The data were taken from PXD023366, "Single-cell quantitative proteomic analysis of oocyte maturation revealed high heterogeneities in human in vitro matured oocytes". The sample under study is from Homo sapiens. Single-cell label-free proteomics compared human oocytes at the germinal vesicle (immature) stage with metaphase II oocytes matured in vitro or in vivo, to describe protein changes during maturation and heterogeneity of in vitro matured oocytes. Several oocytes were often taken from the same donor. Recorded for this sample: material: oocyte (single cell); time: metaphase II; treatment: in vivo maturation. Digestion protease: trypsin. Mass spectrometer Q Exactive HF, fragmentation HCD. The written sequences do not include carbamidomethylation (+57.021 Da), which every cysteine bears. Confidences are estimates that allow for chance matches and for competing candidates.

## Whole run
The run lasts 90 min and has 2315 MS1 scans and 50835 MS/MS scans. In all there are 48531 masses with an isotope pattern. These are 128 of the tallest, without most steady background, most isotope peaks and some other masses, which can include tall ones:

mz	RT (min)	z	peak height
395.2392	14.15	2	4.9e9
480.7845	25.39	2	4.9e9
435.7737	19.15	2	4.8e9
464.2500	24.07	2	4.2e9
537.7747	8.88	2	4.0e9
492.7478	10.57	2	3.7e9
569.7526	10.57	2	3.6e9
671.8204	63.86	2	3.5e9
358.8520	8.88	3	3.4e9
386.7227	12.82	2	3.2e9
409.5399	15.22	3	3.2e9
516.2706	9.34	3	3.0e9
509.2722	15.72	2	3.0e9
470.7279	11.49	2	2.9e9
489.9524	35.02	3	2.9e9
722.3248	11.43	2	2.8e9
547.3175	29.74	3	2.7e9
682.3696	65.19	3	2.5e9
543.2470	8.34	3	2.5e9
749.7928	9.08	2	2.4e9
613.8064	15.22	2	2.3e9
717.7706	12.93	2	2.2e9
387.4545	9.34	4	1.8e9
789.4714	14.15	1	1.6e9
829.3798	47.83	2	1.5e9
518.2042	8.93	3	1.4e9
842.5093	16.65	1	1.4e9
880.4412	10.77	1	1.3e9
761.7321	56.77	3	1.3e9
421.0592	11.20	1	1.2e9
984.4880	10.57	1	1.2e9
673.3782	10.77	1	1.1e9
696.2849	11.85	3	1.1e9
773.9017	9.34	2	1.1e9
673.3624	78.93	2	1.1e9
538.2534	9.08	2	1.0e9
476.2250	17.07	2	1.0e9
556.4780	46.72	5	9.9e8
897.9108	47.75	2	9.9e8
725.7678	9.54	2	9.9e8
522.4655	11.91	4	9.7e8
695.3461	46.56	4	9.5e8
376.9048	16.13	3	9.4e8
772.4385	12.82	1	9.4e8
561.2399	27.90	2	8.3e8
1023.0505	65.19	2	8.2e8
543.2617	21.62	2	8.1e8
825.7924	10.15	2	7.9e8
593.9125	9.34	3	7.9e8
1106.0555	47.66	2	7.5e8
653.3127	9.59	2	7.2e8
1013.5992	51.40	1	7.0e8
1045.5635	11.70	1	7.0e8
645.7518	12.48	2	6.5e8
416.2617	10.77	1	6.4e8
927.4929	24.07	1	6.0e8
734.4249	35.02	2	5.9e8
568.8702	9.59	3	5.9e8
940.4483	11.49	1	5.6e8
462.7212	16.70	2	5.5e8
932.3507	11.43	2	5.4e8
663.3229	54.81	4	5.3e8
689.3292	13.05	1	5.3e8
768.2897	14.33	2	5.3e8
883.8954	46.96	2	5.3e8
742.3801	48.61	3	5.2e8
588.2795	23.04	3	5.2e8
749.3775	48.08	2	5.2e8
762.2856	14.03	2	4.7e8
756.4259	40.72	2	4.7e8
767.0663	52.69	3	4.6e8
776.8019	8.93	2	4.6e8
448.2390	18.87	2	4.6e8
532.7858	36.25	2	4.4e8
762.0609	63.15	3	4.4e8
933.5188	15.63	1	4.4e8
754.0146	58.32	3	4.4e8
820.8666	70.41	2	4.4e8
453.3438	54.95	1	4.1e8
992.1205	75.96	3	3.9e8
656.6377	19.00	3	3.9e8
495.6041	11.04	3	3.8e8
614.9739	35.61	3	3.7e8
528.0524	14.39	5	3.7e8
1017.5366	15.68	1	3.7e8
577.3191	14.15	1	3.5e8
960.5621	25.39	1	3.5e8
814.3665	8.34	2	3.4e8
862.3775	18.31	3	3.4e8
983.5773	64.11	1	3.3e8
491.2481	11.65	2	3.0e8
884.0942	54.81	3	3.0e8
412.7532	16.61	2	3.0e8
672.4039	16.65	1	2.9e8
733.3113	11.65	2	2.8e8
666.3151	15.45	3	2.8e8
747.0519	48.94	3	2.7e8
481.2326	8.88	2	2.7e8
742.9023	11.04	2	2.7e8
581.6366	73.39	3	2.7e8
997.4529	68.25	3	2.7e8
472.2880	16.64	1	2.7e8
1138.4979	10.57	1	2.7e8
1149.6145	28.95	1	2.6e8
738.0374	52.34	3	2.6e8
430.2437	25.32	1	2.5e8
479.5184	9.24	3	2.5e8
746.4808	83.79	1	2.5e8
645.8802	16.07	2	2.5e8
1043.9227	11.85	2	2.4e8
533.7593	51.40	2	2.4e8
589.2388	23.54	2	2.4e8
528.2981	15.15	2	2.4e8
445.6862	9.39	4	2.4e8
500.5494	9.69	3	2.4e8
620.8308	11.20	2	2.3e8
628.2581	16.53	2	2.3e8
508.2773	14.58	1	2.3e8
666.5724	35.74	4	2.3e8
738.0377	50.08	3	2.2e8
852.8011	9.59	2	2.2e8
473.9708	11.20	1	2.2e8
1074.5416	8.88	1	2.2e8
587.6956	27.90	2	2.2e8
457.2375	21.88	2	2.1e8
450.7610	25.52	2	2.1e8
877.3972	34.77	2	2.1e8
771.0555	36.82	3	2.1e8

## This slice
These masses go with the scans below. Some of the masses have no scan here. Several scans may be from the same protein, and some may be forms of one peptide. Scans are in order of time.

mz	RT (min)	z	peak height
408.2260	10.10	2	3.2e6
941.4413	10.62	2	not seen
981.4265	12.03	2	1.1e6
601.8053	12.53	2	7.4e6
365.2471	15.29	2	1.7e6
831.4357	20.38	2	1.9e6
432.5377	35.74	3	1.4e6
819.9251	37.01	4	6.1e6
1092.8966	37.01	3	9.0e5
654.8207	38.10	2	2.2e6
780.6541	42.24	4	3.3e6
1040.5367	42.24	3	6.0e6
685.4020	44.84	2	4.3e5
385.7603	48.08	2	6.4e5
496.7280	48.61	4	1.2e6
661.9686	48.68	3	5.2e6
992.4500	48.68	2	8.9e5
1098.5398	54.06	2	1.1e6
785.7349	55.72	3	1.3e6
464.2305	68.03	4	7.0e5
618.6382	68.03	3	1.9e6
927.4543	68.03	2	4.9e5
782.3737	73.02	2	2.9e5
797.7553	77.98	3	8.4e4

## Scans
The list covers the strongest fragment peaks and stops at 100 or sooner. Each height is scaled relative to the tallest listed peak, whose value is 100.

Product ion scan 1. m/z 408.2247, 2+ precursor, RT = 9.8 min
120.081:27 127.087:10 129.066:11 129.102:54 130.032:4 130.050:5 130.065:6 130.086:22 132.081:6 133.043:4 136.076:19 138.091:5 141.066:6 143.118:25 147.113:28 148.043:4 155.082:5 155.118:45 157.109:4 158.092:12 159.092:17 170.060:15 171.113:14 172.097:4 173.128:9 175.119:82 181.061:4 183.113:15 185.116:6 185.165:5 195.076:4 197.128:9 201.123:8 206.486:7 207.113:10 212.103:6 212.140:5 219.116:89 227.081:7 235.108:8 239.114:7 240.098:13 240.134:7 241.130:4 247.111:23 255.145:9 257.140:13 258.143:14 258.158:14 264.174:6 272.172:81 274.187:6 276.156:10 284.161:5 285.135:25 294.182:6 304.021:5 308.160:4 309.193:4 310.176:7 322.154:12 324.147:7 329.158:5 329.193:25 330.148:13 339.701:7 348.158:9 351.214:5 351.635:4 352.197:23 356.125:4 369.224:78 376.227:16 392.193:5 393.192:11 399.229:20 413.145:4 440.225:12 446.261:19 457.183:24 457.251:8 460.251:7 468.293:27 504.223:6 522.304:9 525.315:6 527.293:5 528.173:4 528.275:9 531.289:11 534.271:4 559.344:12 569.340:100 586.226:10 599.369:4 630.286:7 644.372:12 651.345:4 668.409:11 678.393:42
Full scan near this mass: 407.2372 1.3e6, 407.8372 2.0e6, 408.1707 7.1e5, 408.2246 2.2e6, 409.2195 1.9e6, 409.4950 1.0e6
Ions assigned: 175.119 = y1, 272.172 = y2, 369.224 = y3, 468.293 = y4, 569.340 = y5, 668.409 = y6, 247.111 = b2, 348.158 = b3, 157.109 = y1-H2O, 158.092 = y1-NH3, 255.145 = y2-NH3, 351.214 = y3-H2O, 352.197 = y3-NH3, 183.113 = b2-CH4SO, 284.161 = b3-CH4SO, 330.148 = b3-H2O, 219.116 = a2, 376.227 = p-CH4SO 2+, 294.182 = int. VPP
Rank 1: M(+15.99)VTVPPR - 0.99
From: Major vault protein (MVP, Q14764)

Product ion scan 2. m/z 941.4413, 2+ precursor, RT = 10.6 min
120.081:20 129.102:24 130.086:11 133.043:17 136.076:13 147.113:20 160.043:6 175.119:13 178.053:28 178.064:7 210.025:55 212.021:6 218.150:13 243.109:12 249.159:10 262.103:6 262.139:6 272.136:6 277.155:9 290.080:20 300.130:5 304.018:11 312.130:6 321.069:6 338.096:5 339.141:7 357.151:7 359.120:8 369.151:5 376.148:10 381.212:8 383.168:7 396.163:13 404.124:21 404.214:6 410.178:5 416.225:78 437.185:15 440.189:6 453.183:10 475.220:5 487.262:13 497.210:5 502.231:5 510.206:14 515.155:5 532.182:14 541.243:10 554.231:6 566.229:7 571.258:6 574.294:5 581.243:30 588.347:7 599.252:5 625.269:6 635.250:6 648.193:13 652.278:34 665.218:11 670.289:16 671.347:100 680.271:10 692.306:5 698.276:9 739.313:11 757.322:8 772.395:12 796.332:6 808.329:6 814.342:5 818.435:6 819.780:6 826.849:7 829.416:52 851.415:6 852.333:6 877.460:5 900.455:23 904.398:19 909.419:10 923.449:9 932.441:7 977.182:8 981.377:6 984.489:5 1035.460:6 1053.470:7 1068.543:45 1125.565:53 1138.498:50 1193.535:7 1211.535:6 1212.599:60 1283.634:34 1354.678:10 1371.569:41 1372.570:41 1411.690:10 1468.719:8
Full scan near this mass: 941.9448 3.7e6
Ions assigned: 175.119 = y1, 416.225 = y4, 487.262 = y5, 574.294 = y6, 671.347 = y7, 772.395 = y8, 829.416 = y9, 900.455 = y10, 1068.543 = y12, 1125.565 = y13, 1212.599 = y14, 1283.634 = y15, 1354.678 = y16, 1411.690 = y17, 1468.719 = y18, 243.109 = b4, 300.130 = b5, 357.151 = b6, 599.252 = b10, 670.289 = b11, 757.322 = b12, 814.342 = b13, 1053.470 = b16, 1211.535 = b18, 339.141 = b6-H2O, 396.163 = b7-H2O, 453.183 = b8-H2O, 510.206 = b9-H2O, 581.243 = b10-H2O, 652.278 = b11-H2O, 739.313 = b12-H2O, 796.332 = b13-H2O, 1035.460 = b16-H2O, 1193.535 = b18-H2O, 272.136 = a5, 571.258 = a10, 932.441 = p-H2O 2+
Rank 1: GGGAGGGGGAASGPAAGTPSAPGSR - 0.99
From: Y-box-binding protein 2 (YBX2, Q9Y2T7)

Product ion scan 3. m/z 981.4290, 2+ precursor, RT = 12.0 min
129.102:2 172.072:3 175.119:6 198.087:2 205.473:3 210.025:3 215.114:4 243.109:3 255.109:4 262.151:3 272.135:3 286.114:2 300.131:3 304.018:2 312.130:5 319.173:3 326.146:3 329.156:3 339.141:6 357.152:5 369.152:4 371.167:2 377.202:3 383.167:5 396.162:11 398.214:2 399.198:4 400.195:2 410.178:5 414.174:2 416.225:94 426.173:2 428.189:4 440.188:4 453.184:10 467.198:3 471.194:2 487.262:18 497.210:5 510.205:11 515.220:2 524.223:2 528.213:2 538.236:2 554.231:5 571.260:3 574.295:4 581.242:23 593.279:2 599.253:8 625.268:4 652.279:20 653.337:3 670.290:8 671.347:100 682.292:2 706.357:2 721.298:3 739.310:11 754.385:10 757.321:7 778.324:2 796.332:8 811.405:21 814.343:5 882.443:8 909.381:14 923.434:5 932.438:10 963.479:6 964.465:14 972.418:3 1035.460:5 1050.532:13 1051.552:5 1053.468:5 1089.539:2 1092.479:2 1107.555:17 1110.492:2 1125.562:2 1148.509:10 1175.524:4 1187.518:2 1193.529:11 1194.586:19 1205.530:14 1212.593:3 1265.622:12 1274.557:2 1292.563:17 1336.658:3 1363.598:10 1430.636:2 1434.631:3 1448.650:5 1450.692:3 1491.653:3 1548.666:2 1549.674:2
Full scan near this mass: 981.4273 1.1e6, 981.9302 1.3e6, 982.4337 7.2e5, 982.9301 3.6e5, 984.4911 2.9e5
Against scan 2, this peptide measures about 79.98 Da heavier. Shared peaks include scan 2's b12, b13, b16, y1, y4, y5, y6 and y7. Shifted by that mass: that scan's y9 to 909.381, y12 to 1148.509, y13 to 1205.530, y14 to 1292.563, y15 to 1363.598.
Ions assigned: 175.119 = y1, 262.151 = y2, 319.173 = y3, 416.225 = y4, 487.262 = y5, 574.295 = y6, 671.347 = y7, 909.381 = y9, 1148.509 = y12, 1205.530 = y13, 1292.563 = y14, 1363.598 = y15, 1434.631 = y16, 1491.653 = y17, 1548.666 = y18, 172.072 = b3, 243.109 = b4, 300.131 = b5, 357.152 = b6, 414.174 = b7, 471.194 = b8, 528.213 = b9, 599.253 = b10, 670.290 = b11, 757.321 = b12, 814.343 = b13, 1053.468 = b16, 1110.492 = b17, 398.214 = y4-H2O, 399.198 = y4-NH3, 653.337 = y7-H2O, 754.385 = y8-H3PO4, 811.405 = y9-H3PO4, 882.443 = y10-H3PO4, 1050.532 = y12-H3PO4, 1107.555 = y13-H3PO4, 1187.518 = y13-H2O, 1194.586 = y14-H3PO4, 1274.557 = y14-H2O, 1265.622 = y15-H3PO4, 1336.658 = y16-H3PO4, 1450.692 = y18-H3PO4, 339.141 = b6-H2O, 396.162 = b7-H2O, 453.184 = b8-H2O, 510.205 = b9-H2O, 581.242 = b10-H2O, 652.279 = b11-H2O, 739.310 = b12-H2O, 796.332 = b13-H2O, 1035.460 = b16-H2O, 1092.479 = b17-H2O, 1193.529 = b18-H3PO4, 1448.650 = b21-H3PO4, 215.114 = a4, 272.135 = a5, 329.156 = a6, 571.260 = a10, 932.438 = p-H3PO4 2+, 972.418 = p-H2O 2+, 1549.674 = y18 13C
Rank 1: GGGAGGGGGAASGPAAGT(+79.97)PSAPGSR - 0.99
From: Y-box-binding protein 2 (YBX2, Q9Y2T7)

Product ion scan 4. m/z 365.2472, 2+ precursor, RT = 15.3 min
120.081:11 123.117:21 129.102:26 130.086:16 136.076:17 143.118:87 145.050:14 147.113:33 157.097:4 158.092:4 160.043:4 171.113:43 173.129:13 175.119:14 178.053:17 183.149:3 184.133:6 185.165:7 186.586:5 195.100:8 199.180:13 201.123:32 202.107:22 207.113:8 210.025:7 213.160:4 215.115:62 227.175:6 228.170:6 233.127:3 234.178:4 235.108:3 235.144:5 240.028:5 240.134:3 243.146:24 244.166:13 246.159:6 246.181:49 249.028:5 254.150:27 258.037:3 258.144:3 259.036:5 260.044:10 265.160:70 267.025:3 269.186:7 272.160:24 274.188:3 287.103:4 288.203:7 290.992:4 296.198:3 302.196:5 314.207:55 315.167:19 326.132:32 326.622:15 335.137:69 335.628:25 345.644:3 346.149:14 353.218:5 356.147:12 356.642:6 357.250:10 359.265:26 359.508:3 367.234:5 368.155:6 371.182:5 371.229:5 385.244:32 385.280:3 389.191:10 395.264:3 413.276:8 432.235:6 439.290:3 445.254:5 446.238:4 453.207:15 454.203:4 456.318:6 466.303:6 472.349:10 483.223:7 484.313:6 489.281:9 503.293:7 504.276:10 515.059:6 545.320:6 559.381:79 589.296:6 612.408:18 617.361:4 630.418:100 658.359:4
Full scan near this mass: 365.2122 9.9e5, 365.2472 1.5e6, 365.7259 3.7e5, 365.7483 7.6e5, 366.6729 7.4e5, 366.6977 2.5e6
Ions assigned: 147.113 = y1, 246.181 = y2, 359.265 = y3, 472.349 = y4, 559.381 = y5, 630.418 = y6, 171.113 = b2, 258.144 = b3, 371.229 = b4, 484.313 = b5, 129.102 = y1-H2O, 130.086 = y1-NH3, 228.170 = y2-H2O, 612.408 = y6-H2O, 240.134 = b3-H2O, 353.218 = b4-H2O, 466.303 = b5-H2O, 143.118 = a2, 456.318 = a5, 254.150 = int. ASL-H2O, 272.160 = int. ASL, 296.198 = int. SLL-H2O, 314.207 = int. SLL, 385.244 = int. ASLL, 413.276 = int. SLLV
Rank 1: VASLLVK - 0.99
From: Hypoxanthine-guanine phosphoribosyltransferase (HPRT1, P00492) (or a close relative)

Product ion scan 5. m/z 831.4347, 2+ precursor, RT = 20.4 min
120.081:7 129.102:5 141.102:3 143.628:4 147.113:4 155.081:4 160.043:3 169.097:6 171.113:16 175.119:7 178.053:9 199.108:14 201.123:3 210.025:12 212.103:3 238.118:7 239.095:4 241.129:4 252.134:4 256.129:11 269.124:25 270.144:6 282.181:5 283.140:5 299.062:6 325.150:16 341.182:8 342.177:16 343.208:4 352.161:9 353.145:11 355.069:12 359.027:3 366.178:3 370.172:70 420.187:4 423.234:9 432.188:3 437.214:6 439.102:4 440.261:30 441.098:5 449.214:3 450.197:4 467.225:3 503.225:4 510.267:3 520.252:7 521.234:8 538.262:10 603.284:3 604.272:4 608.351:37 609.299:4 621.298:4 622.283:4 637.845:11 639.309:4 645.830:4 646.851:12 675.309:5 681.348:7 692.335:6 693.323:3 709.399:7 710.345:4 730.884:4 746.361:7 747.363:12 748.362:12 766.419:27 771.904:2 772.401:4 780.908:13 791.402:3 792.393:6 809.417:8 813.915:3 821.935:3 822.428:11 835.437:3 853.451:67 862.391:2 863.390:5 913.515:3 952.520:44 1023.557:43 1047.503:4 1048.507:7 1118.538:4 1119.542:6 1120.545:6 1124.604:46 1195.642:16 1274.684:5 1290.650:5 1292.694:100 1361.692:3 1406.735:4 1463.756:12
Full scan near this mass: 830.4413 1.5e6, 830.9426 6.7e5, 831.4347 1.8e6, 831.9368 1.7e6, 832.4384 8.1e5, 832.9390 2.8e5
Ions assigned: 175.119 = y1, 343.208 = y3, 440.261 = y4, 608.351 = y6, 709.399 = y7, 766.419 = y8, 853.451 = y9, 952.520 = y10, 1023.557 = y11, 1124.604 = y12, 1195.642 = y13, 1292.694 = y14, 646.851 = y14 2+, 1406.735 = y15, 1463.756 = y16, 780.908 = y17 2+, 199.108 = b2, 256.129 = b3, 370.172 = b4, 467.225 = b5, 538.262 = b6, 639.309 = b7, 710.345 = b8, 809.417 = b9, 423.234 = y4-NH3, 835.437 = y9-H2O, 1274.684 = y14-H2O, 637.845 = y14-H2O 2+, 771.904 = y17-H2O 2+, 772.401 = y17-NH3 2+, 238.118 = b3-H2O, 352.161 = b4-H2O, 353.145 = b4-NH3, 449.214 = b5-H2O, 450.197 = b5-NH3, 520.252 = b6-H2O, 521.234 = b6-NH3, 621.298 = b7-H2O, 622.283 = b7-NH3, 692.335 = b8-H2O, 693.323 = b8-NH3, 791.402 = b9-H2O, 792.393 = b9-NH3, 171.113 = a2, 342.177 = a4, 510.267 = a6, 822.428 = p-H2O 2+, 141.102 = int. PA-CO, 155.081 = int. PG, 169.097 = int. PA, 212.103 = int. NP, 252.134 = int. PAT-H2O, 269.124 = int. PGN, 270.144 = int. PAT, 283.140 = int. NPA, 341.182 = int. PATA, 366.178 = int. PGNP, 437.214 = int. PGNPA
Rank 1: TPGNPATAVSGTPAPPAR - 0.99
From: Y-box-binding protein 2 (YBX2, Q9Y2T7)

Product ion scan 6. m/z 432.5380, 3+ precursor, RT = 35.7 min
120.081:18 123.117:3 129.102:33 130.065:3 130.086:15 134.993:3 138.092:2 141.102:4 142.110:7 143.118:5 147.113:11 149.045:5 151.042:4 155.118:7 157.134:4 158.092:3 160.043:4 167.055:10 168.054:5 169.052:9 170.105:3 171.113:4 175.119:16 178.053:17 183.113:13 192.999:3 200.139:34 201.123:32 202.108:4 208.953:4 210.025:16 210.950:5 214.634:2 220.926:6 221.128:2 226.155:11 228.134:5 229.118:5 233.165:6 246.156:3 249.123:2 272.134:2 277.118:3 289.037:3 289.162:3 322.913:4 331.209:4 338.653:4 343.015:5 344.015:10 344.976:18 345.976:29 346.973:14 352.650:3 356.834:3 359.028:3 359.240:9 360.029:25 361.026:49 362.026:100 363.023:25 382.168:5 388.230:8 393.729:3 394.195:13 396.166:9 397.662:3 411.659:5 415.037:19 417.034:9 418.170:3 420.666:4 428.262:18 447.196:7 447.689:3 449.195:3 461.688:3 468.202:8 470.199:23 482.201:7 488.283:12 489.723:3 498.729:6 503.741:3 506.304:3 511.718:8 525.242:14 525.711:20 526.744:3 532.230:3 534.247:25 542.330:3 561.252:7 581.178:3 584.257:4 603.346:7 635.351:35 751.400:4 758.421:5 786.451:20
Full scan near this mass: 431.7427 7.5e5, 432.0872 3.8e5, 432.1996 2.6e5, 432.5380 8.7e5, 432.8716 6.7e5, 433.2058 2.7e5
Ions assigned: none made
Rank 1: no reliable match

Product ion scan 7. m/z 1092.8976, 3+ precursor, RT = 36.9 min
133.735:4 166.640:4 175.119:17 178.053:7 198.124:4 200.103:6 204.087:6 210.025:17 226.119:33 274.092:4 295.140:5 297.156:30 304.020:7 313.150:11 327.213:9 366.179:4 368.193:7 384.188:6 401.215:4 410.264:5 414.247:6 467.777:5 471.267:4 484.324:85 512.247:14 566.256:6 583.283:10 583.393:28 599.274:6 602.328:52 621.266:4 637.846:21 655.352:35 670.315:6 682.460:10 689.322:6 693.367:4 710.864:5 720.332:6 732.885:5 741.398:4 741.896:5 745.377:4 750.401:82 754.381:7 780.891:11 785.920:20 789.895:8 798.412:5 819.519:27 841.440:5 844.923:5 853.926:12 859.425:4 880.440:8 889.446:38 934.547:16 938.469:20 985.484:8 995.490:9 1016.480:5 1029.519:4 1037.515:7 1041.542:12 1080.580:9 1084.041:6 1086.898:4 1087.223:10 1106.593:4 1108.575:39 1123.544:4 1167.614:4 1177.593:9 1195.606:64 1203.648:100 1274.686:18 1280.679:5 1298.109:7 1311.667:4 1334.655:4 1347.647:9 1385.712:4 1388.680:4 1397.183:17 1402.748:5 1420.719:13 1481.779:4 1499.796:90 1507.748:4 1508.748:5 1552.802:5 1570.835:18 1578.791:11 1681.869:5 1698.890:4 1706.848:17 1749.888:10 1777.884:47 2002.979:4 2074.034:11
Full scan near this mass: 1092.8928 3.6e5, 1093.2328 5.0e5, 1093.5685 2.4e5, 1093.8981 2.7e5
Ions assigned: 175.119 = y1, 484.324 = y4, 583.393 = y5, 682.460 = y6, 819.519 = y7, 410.264 = y7 2+, 934.547 = y8, 467.777 = y8 2+, 1106.593 = y10, 1203.648 = y11, 602.328 = y11 2+, 1274.686 = y12, 637.846 = y12 2+, 1402.748 = y13, 1499.796 = y14, 750.401 = y14 2+, 1570.835 = y15, 785.920 = y15 2+, 1698.890 = y16, 1041.542 = y20 2+, 1311.667 = y26 2+, 327.213 = b3, 414.247 = b4, 471.267 = b5, 655.352 = b7, 938.469 = b10, 995.490 = b11, 1108.575 = b12, 1195.606 = b13, 1420.719 = b15, 710.864 = b15 2+, 1507.748 = b16, 754.381 = b16 2+, 1578.791 = b17, 789.895 = b17 2+, 1706.848 = b18, 853.926 = b18 2+, 1777.884 = b19, 889.446 = b19 2+, 2002.979 = b21, 2074.034 = b22, 1037.515 = b22 2+, 1298.109 = b27 2+, 1347.647 = b28 2+, 1397.183 = b29 2+, 1385.712 = y13-NH3, 693.367 = y13-NH3 2+, 1481.779 = y14-H2O, 741.398 = y14-H2O 2+, 741.896 = y14-NH3 2+, 1681.869 = y16-NH3, 841.440 = y16-NH3 2+, 368.193 = b8-NH3 2+, 1177.593 = b13-H2O, 745.377 = b16-H2O 2+, 780.891 = b17-H2O 2+, 844.923 = b18-H2O 2+, 880.440 = b19-H2O 2+, 1388.680 = b29-NH3 2+, 1080.580 = a12, 1167.614 = a13, 1749.888 = a19, 1086.898 = p-H2O 3+, 1087.223 = p-NH3 3+, 198.124 = int. PQ-CO, 200.103 = int. AQ, 226.119 = int. PQ, 295.140 = int. SPQ-H2O, 297.156 = int. QAP, 313.150 = int. SPQ, 384.188 = int. PQSA, 512.247 = int. PQSAQ, 566.256 = int. PQAPGD, 583.283 = int. PQSAQA, 621.266 = int. PGDN(+0.98)HV, 1508.748 = b16 13C
Rank 1: RVASGPSPGEGISPQSAQAPQAPGDN(+0.98)HVVPVLR - 0.99
From: Major vault protein (MVP, Q14764)

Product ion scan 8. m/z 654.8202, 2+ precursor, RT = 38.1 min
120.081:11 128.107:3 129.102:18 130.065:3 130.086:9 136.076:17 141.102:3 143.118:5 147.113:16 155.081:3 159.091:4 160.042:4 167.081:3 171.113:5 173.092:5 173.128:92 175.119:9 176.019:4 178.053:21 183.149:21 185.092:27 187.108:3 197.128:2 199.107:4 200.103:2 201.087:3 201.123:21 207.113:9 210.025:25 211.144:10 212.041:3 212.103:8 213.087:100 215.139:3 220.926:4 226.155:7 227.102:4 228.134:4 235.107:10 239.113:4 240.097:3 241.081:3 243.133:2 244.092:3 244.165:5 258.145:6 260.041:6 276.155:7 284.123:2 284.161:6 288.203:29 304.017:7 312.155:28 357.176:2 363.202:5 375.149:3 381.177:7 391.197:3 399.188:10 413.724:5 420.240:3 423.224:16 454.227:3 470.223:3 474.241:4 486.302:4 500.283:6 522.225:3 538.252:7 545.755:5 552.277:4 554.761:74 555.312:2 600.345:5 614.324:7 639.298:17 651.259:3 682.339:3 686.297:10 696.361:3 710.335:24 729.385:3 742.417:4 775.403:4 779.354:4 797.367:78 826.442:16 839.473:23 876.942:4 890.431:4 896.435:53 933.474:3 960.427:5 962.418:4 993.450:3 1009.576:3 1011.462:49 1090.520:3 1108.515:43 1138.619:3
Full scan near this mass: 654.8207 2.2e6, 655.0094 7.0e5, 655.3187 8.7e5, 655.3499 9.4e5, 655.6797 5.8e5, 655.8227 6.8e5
Ions assigned: 147.113 = y1, 276.155 = y2, 423.224 = y3, 538.252 = y4, 639.298 = y5, 710.335 = y6, 797.367 = y7, 399.188 = y7 2+, 896.435 = y8, 1011.462 = y9, 1108.515 = y10, 554.761 = y10 2+, 201.123 = b2, 129.102 = y1-H2O, 130.086 = y1-NH3, 258.145 = y2-H2O, 779.354 = y7-H2O, 993.450 = y9-H2O, 545.755 = y10-H2O 2+, 173.128 = a2, 155.081 = int. AT-H2O, 173.092 = int. AT, 185.092 = int. PD-CO, 187.108 = int. VS, 213.087 = int. PD, 312.155 = int. PDV, 375.149 = int. SATD, 470.223 = int. PDVSA, 120.081 = Imm-F
Rank 1: SLPDVSATDFEK - 0.99
From: Isoform A of Ketohexokinase (KHK, P50053-2) (or a close relative)
Another precursor seems to contribute: PLENLEEEGLPKNPDLR (3+, m/z 655.02): 175.119 = y1, 211.144 = b2, 288.203 = y2, 454.227 = b4, 500.283 = y4, 614.324 = y5, 742.417 = y6, 839.473 = y7, 1009.576 = y9, 1138.619 = y10

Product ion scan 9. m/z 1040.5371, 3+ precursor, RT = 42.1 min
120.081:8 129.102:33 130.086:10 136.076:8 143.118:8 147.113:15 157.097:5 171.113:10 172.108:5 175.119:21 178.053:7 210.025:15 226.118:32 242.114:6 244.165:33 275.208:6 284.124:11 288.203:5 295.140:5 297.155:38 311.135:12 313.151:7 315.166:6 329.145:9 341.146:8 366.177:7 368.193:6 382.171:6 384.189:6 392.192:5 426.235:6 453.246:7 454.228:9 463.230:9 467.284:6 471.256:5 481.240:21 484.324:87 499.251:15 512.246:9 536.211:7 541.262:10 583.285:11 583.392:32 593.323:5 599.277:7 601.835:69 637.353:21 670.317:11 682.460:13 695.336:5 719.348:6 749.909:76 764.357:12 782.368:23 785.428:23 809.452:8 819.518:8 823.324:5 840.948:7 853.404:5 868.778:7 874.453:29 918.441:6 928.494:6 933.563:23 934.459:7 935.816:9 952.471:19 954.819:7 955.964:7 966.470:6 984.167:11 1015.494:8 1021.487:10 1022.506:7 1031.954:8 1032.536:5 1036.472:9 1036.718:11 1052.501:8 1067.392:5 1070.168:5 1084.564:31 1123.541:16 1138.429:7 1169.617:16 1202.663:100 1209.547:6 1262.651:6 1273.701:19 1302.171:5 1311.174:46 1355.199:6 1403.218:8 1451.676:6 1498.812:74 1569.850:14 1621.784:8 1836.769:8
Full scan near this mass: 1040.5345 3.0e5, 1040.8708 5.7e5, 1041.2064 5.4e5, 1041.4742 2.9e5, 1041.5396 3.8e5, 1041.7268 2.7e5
Against scan 7, the neutral mass is about 157.08 Da lighter. Recurring here: that scan's y1, y4, y5, y6 and y7.
Ions assigned: 175.119 = y1, 288.203 = y2, 484.324 = y4, 583.392 = y5, 682.460 = y6, 819.518 = y7, 933.563 = y8, 467.284 = y8 2+, 1202.663 = y11, 601.835 = y11 2+, 1273.701 = y12, 637.353 = y12 2+, 1498.812 = y14, 749.909 = y14 2+, 1569.850 = y15, 785.428 = y15 2+, 928.494 = y18 2+, 1084.564 = y21 2+, 1169.617 = y23 2+, 1262.651 = y25 2+, 1311.174 = y26 2+, 1403.218 = y28 2+, 954.819 = y29 3+, 171.113 = b2, 315.166 = b4, 499.251 = b6, 782.368 = b9, 952.471 = b11, 1621.784 = b18, 593.323 = y11-NH3 2+, 840.948 = y16-NH3 2+, 1032.536 = y20-NH3 2+, 1302.171 = y26-H2O 2+, 297.155 = b4-H2O, 481.240 = b6-H2O, 764.357 = b9-H2O, 934.459 = b11-H2O, 1021.487 = b12-H2O, 143.118 = a2, 471.256 = a6, 226.118 = int. PQ, 242.114 = int. SGP, 284.124 = int. PGE, 295.140 = int. SPQ-H2O, 313.151 = int. SPQ, 329.145 = int. SGPS, 341.146 = int. PGEG, 368.193 = int. AQAP, 384.189 = int. PQSA, 426.235 = int. ISPQ, 454.228 = int. PGEGI, 512.246 = int. PQSAQ, 541.262 = int. PGEGIS, 583.285 = int. PQSAQA
Rank 1: VASGPSPGEGISPQSAQAPQAPGDNHVVPVLR - 0.99
From: Major vault protein (MVP, Q14764)

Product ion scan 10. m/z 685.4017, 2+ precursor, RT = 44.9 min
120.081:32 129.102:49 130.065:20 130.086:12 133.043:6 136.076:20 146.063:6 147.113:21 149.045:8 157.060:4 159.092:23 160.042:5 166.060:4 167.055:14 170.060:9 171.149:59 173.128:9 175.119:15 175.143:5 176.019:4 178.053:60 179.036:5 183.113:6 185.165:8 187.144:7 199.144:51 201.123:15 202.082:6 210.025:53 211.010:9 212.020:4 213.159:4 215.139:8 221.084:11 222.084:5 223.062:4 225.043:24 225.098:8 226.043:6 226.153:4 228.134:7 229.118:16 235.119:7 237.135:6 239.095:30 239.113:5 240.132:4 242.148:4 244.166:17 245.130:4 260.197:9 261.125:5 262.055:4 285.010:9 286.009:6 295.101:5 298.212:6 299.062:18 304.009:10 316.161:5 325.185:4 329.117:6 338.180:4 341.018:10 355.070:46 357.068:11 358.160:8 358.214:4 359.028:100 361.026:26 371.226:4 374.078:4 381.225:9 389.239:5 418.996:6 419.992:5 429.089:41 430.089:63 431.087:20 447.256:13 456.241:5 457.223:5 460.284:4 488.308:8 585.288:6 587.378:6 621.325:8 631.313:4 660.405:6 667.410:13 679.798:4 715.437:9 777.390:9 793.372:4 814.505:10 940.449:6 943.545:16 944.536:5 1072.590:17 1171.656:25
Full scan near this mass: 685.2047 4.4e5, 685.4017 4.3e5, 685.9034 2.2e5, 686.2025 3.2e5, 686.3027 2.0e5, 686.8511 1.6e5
Ions assigned: 147.113 = y1, 260.197 = y2, 389.239 = y3, 488.308 = y4, 587.378 = y5, 715.437 = y6, 814.505 = y7, 943.545 = y8, 1072.590 = y9, 1171.656 = y10, 199.144 = b2, 298.212 = b3, 129.102 = y1-H2O, 130.086 = y1-NH3, 371.226 = y3-H2O, 171.149 = a2
Rank 1: VVVEEVQVVELK - 0.99
From: (E3-independent) E2 ubiquitin-conjugating enzyme (UBE2O, Q9C0C9)

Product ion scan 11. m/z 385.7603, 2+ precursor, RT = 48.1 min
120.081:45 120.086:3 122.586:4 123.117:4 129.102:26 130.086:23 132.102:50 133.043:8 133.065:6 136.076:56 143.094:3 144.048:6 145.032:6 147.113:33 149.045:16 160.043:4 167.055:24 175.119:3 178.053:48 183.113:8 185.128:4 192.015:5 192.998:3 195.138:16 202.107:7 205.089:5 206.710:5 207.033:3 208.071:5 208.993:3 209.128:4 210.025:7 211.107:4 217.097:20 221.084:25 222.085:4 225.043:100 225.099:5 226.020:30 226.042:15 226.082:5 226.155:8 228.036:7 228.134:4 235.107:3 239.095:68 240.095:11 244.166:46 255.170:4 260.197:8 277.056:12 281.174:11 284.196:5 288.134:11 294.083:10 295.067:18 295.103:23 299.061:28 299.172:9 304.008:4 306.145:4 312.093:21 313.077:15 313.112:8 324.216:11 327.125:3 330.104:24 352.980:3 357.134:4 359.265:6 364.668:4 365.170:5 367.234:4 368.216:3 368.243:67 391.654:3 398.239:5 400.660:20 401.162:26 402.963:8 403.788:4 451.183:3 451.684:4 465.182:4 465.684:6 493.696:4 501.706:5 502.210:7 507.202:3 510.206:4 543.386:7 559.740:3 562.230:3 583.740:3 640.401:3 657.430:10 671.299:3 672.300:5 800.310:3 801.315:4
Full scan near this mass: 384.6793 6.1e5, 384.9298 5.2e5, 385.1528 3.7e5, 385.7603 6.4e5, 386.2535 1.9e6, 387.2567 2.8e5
Ions assigned: 147.113 = y1, 260.197 = y2, 359.265 = y3, 543.386 = y5, 657.430 = y6, 228.134 = b2, 299.172 = b3, 129.102 = y1-H2O, 130.086 = y1-NH3, 640.401 = y6-NH3, 211.107 = b2-NH3
Rank 1: LNAIVIK - 0.80
From: Ornithine aminotransferase, mitochondrial (OAT, P04181), if the peptide is right

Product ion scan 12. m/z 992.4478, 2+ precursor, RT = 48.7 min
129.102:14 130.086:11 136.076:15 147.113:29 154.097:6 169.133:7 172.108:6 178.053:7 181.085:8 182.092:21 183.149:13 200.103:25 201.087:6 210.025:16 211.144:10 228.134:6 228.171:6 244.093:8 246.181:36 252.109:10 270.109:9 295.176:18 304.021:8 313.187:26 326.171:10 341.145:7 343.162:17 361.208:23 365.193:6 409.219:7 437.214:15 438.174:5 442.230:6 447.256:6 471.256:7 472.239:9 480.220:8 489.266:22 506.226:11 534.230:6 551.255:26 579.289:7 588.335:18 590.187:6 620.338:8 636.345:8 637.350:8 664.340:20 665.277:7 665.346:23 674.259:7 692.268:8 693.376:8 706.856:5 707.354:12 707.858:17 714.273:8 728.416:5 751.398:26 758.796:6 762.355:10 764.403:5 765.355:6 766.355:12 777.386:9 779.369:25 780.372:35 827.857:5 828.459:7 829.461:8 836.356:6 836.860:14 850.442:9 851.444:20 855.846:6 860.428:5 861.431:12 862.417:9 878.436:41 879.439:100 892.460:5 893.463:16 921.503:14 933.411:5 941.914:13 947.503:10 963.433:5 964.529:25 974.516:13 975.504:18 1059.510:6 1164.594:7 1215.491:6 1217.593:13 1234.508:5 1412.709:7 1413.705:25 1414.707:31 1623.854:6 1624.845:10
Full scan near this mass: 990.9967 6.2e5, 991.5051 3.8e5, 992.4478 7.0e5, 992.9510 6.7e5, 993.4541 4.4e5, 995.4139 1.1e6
Ions assigned: 147.113 = y1, 246.181 = y2, 361.208 = y3, 489.266 = y4, 588.335 = y5, 751.398 = y6, 921.503 = y8, 1164.594 = y10, 836.356 = y14 2+, 200.103 = b2, 313.187 = b3, 129.102 = y1-H2O, 130.086 = y1-NH3, 228.171 = y2-H2O, 471.256 = y4-H2O, 472.239 = y4-NH3, 182.092 = b2-H2O, 295.176 = b3-H2O, 1215.491 = b11-H2O, 172.108 = a2, 343.162 = int. VQD, 442.230 = int. VQDV, 506.226 = int. YVQD, 136.076 = Imm-Y
Rank 1: QAIPLDENEGIYVQDVK plus an iron(III) ion in place of three protons (+52.911 Da), site not determined - 0.90
From: Major vault protein (MVP, Q14764)

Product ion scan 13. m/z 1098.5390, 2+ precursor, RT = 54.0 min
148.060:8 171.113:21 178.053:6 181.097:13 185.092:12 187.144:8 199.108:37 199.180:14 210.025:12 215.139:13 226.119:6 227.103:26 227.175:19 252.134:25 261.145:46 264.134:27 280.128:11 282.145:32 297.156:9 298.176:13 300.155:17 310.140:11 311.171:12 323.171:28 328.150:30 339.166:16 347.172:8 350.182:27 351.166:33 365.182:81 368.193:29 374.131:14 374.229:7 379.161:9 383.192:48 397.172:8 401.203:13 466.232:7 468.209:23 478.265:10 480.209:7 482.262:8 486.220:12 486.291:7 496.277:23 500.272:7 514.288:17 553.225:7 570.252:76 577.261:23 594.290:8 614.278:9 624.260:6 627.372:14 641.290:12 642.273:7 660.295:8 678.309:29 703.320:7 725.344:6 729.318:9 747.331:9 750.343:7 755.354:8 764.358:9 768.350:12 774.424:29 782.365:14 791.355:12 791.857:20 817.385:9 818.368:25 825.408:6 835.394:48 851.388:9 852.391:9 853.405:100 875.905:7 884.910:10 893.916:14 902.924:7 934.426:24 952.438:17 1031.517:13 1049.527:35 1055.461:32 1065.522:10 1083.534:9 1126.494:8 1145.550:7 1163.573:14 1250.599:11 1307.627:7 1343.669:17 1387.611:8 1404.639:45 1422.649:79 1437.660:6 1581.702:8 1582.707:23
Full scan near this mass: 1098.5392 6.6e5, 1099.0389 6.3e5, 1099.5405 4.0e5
Ions assigned: 148.060 = y1, 261.145 = y2, 374.229 = y3, 774.424 = y7, 1343.669 = y13, 226.119 = b2, 297.156 = b3, 368.193 = b4, 594.290 = b6, 782.365 = b8, 853.405 = b9, 1049.527 = b11, 1163.573 = b12, 1250.599 = b13, 1307.627 = b14, 1422.649 = b15, 280.128 = b3-NH3, 350.182 = b4-H2O, 351.166 = b4-NH3, 577.261 = b6-NH3, 678.309 = b7-NH3, 764.358 = b8-H2O, 835.394 = b9-H2O, 1031.517 = b11-H2O, 1145.550 = b12-H2O, 1404.639 = b15-H2O, 825.408 = a9, 282.145 = int. PTT-H2O, 300.155 = int. PTT, 310.140 = int. PET-H2O, 311.171 = int. PVN, 328.150 = int. PET, 374.131 = int. NSGD, 401.203 = int. PTTT, 466.232 = int. PAAPE, 486.220 = int. PETSA, 514.288 = int. PTTTI, 570.252 = int. PVNSGD, 627.372 = int. PTTTIL
Rank 1: QPAAPETSAPVNSGDPTTTILE - 0.99
From: Y-box-binding protein 2 (YBX2, Q9Y2T7)

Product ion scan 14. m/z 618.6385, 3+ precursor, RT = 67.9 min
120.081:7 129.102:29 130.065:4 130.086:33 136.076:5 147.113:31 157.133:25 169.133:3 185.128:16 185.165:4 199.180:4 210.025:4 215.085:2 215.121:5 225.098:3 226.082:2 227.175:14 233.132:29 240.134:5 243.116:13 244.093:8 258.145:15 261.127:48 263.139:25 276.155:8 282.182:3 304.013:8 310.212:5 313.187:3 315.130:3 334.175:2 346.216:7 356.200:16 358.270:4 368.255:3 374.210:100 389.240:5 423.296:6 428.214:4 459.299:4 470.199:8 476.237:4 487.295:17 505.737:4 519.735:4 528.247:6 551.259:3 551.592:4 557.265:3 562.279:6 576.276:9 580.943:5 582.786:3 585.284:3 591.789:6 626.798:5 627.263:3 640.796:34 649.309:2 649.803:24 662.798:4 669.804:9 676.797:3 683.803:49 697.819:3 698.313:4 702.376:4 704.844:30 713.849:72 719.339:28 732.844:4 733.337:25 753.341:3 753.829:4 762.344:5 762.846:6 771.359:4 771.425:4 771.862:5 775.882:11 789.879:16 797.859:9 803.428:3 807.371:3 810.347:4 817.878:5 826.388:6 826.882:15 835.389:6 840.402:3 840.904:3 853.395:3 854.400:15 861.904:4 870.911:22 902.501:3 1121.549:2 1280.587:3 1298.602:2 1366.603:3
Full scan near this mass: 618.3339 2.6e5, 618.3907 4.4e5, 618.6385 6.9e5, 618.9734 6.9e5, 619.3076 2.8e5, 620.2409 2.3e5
Ions assigned: 147.113 = y1, 276.155 = y2, 389.240 = y3, 591.789 = y10 2+, 713.849 = y12 2+, 771.359 = y13 2+, 835.389 = y14 2+, 557.265 = y14 3+, 870.911 = y15 2+, 580.943 = y15 3+, 185.128 = b2, 313.187 = b3, 428.214 = b4, 1366.603 = b12, 129.102 = y1-H2O, 130.086 = y1-NH3, 258.145 = y2-H2O, 582.786 = y10-H2O 2+, 704.844 = y12-H2O 2+, 762.846 = y13-NH3 2+, 826.388 = y14-H2O 2+, 826.882 = y14-NH3 2+, 861.904 = y15-H2O 2+, 157.133 = a2, 315.130 = int. AQD, 120.081 = Imm-F, 136.076 = Imm-Y, 771.862 = y13 2+ 13C
Rank 1: LAQDPFPLYPGEVLEK plus a calcium ion in place of two protons (+37.947 Da), site not determined - 0.90
From: Major vault protein (MVP, Q14764)

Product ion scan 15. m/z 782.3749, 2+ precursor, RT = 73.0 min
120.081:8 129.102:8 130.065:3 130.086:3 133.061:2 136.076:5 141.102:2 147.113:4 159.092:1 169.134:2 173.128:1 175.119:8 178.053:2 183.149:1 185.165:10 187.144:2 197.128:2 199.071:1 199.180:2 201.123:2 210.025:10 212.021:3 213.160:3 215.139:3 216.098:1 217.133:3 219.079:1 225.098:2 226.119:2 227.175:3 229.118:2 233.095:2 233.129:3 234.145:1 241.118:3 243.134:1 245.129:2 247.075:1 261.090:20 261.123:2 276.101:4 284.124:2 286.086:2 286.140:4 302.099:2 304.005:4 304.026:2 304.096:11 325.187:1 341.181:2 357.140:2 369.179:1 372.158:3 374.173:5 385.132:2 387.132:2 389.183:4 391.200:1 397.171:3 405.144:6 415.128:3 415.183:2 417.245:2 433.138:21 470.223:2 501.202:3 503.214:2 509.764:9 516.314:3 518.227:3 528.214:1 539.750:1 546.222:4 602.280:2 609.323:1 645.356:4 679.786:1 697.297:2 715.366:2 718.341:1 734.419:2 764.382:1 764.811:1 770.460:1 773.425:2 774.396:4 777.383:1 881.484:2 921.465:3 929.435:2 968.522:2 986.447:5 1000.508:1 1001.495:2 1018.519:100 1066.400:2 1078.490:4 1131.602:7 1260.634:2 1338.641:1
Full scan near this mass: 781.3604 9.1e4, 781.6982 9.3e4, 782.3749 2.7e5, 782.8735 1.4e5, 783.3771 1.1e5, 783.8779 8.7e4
Ions assigned: 175.119 = y1, 417.245 = y3, 516.314 = y4, 645.356 = y5, 774.396 = y6, 921.465 = y7, 1018.519 = y8, 509.764 = y8 2+, 1131.602 = y9, 304.096 = b3, 433.138 = b4, 546.222 = b5, 1000.508 = y8-H2O, 1001.495 = y8-NH3, 286.086 = b3-H2O, 415.128 = b4-H2O, 528.214 = b5-H2O, 276.101 = a3, 405.144 = a4, 518.227 = a5, 185.165 = int. VL-CO, 201.123 = int. EV-CO, 213.160 = int. VL, 215.139 = int. EI-CO, 217.133 = int. PF-CO, 219.079 = int. DM-CO, 229.118 = int. EV, 233.095 = int. ME-CO, 243.134 = int. EI, 245.129 = int. PF, 247.075 = int. DM, 261.090 = int. ME, 374.173 = int. MEI, 503.214 = int. PFEE, 602.280 = int. PFEEV, 715.366 = int. PFEEVL, 120.081 = Imm-F
Rank 1: GDMEIPFEEVLER - 0.99
From: Wolframin (WFS1, O76024)

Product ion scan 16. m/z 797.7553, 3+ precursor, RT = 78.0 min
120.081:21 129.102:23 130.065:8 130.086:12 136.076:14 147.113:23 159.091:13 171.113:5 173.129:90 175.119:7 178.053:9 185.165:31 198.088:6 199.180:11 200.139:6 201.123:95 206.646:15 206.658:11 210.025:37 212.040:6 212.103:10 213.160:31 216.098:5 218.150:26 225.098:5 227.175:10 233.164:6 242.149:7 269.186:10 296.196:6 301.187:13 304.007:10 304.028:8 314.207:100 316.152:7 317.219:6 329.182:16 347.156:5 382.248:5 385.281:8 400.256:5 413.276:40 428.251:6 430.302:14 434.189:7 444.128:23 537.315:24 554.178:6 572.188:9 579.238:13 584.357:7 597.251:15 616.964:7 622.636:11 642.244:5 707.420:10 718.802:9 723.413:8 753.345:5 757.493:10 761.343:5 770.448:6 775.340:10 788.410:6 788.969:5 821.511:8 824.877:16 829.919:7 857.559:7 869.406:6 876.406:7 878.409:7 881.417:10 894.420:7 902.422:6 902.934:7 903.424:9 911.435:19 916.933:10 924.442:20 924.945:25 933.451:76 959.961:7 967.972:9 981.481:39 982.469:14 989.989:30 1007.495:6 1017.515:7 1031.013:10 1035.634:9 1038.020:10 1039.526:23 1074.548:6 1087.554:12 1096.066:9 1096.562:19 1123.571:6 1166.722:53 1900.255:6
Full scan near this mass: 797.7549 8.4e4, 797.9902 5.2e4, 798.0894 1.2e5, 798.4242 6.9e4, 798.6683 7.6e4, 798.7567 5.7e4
Ions assigned: 147.113 = y1, 218.150 = y2, 317.219 = y3, 430.302 = y4, 933.451 = y18 2+, 989.989 = y19 2+, 1039.526 = y20 2+, 1096.066 = y21 2+, 201.123 = b2, 314.207 = b3, 413.276 = b4, 129.102 = y1-H2O, 130.086 = y1-NH3, 200.139 = y2-H2O, 876.406 = y17-NH3 2+, 924.442 = y18-H2O 2+, 924.945 = y18-NH3 2+, 981.481 = y19-NH3 2+, 1031.013 = y20-NH3 2+, 1087.554 = y21-NH3 2+, 296.196 = b3-H2O, 173.129 = a2, 385.281 = a4, 171.113 = int. AV, 185.165 = int. LV-CO, 198.088 = int. NT-H2O, 199.180 = int. LL-CO, 212.103 = int. PN, 213.160 = int. LV, 216.098 = int. NT, 227.175 = int. LL, 329.182 = int. NTL, 1096.562 = y21 2+ 13C
Rank 1: SLLVIPNTLAVNAAQDSTDLVAK, carrying a potassium ion in place of a proton (+37.956 Da) at an undetermined site - 0.40
From: T-complex protein 1 subunit alpha (TCP1, P17987), if the peptide is right

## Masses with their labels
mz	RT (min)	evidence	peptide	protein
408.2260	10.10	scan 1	M(+15.99)VTVPPR	MVP
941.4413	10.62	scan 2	GGGAGGGGGAASGPAAGTPSAPGSR	YBX2
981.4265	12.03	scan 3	GGGAGGGGGAASGPAAGT(+79.97)PSAPGSR	YBX2
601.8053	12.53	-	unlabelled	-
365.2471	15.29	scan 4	VASLLVK	HPRT1 (or a close relative)
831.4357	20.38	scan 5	TPGNPATAVSGTPAPPAR	YBX2
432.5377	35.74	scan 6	unlabelled	-
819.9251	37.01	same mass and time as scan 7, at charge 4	RVASGPSPGEGISPQSAQAPQAPGDN(+0.98)HVVPVLR	MVP
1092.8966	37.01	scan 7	RVASGPSPGEGISPQSAQAPQAPGDN(+0.98)HVVPVLR	MVP
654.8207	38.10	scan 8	SLPDVSATDFEK	KHK (or a close relative)
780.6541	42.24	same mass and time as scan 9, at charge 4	VASGPSPGEGISPQSAQAPQAPGDNHVVPVLR	MVP
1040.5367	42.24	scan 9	VASGPSPGEGISPQSAQAPQAPGDNHVVPVLR	MVP
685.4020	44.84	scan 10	VVVEEVQVVELK	UBE2O
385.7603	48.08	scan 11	LNAIVIK (uncertain)	OAT, if the peptide is right
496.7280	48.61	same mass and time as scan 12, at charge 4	QAIPLDENEGIYVQDVK + an iron(III) ion in place of three protons (+52.911 Da) (site open)	MVP
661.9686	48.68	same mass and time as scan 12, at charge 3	QAIPLDENEGIYVQDVK with an iron(III) ion in place of three protons (+52.911 Da); the site is not settled	MVP
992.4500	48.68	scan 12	QAIPLDENEGIYVQDVK with an iron(III) ion in place of three protons (+52.911 Da) (unlocalised)	MVP
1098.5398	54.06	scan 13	QPAAPETSAPVNSGDPTTTILE	YBX2
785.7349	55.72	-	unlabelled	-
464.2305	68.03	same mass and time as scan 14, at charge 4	LAQDPFPLYPGEVLEK plus a calcium ion in place of two protons (+37.947 Da), site not determined	MVP
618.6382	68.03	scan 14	LAQDPFPLYPGEVLEK and a calcium ion in place of two protons (+37.947 Da), position not fixed by the fragments	MVP
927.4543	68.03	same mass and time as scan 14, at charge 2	LAQDPFPLYPGEVLEK with a calcium ion in place of two protons (+37.947 Da) (unlocalised)	MVP
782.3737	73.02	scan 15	GDMEIPFEEVLER	WFS1
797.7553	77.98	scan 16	SLLVIPNTLAVNAAQDSTDLVAK plus a potassium ion in place of a proton (+37.956 Da), site not determined (only a guess)	TCP1, if the peptide is right

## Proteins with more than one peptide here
- Scans 1, 7, 9, 12 and 14: 5 peptides of Major vault protein (MVP, Q14764). These scans cover residues 50-56, 92-107, 378-394 and 861-893 of its 893 residues.
- Scans 2, 3, 5 and 13: 3 peptides of Y-box-binding protein 2 (YBX2, Q9Y2T7). These scans cover residues 40-82 and 343-364 of its 364 residues.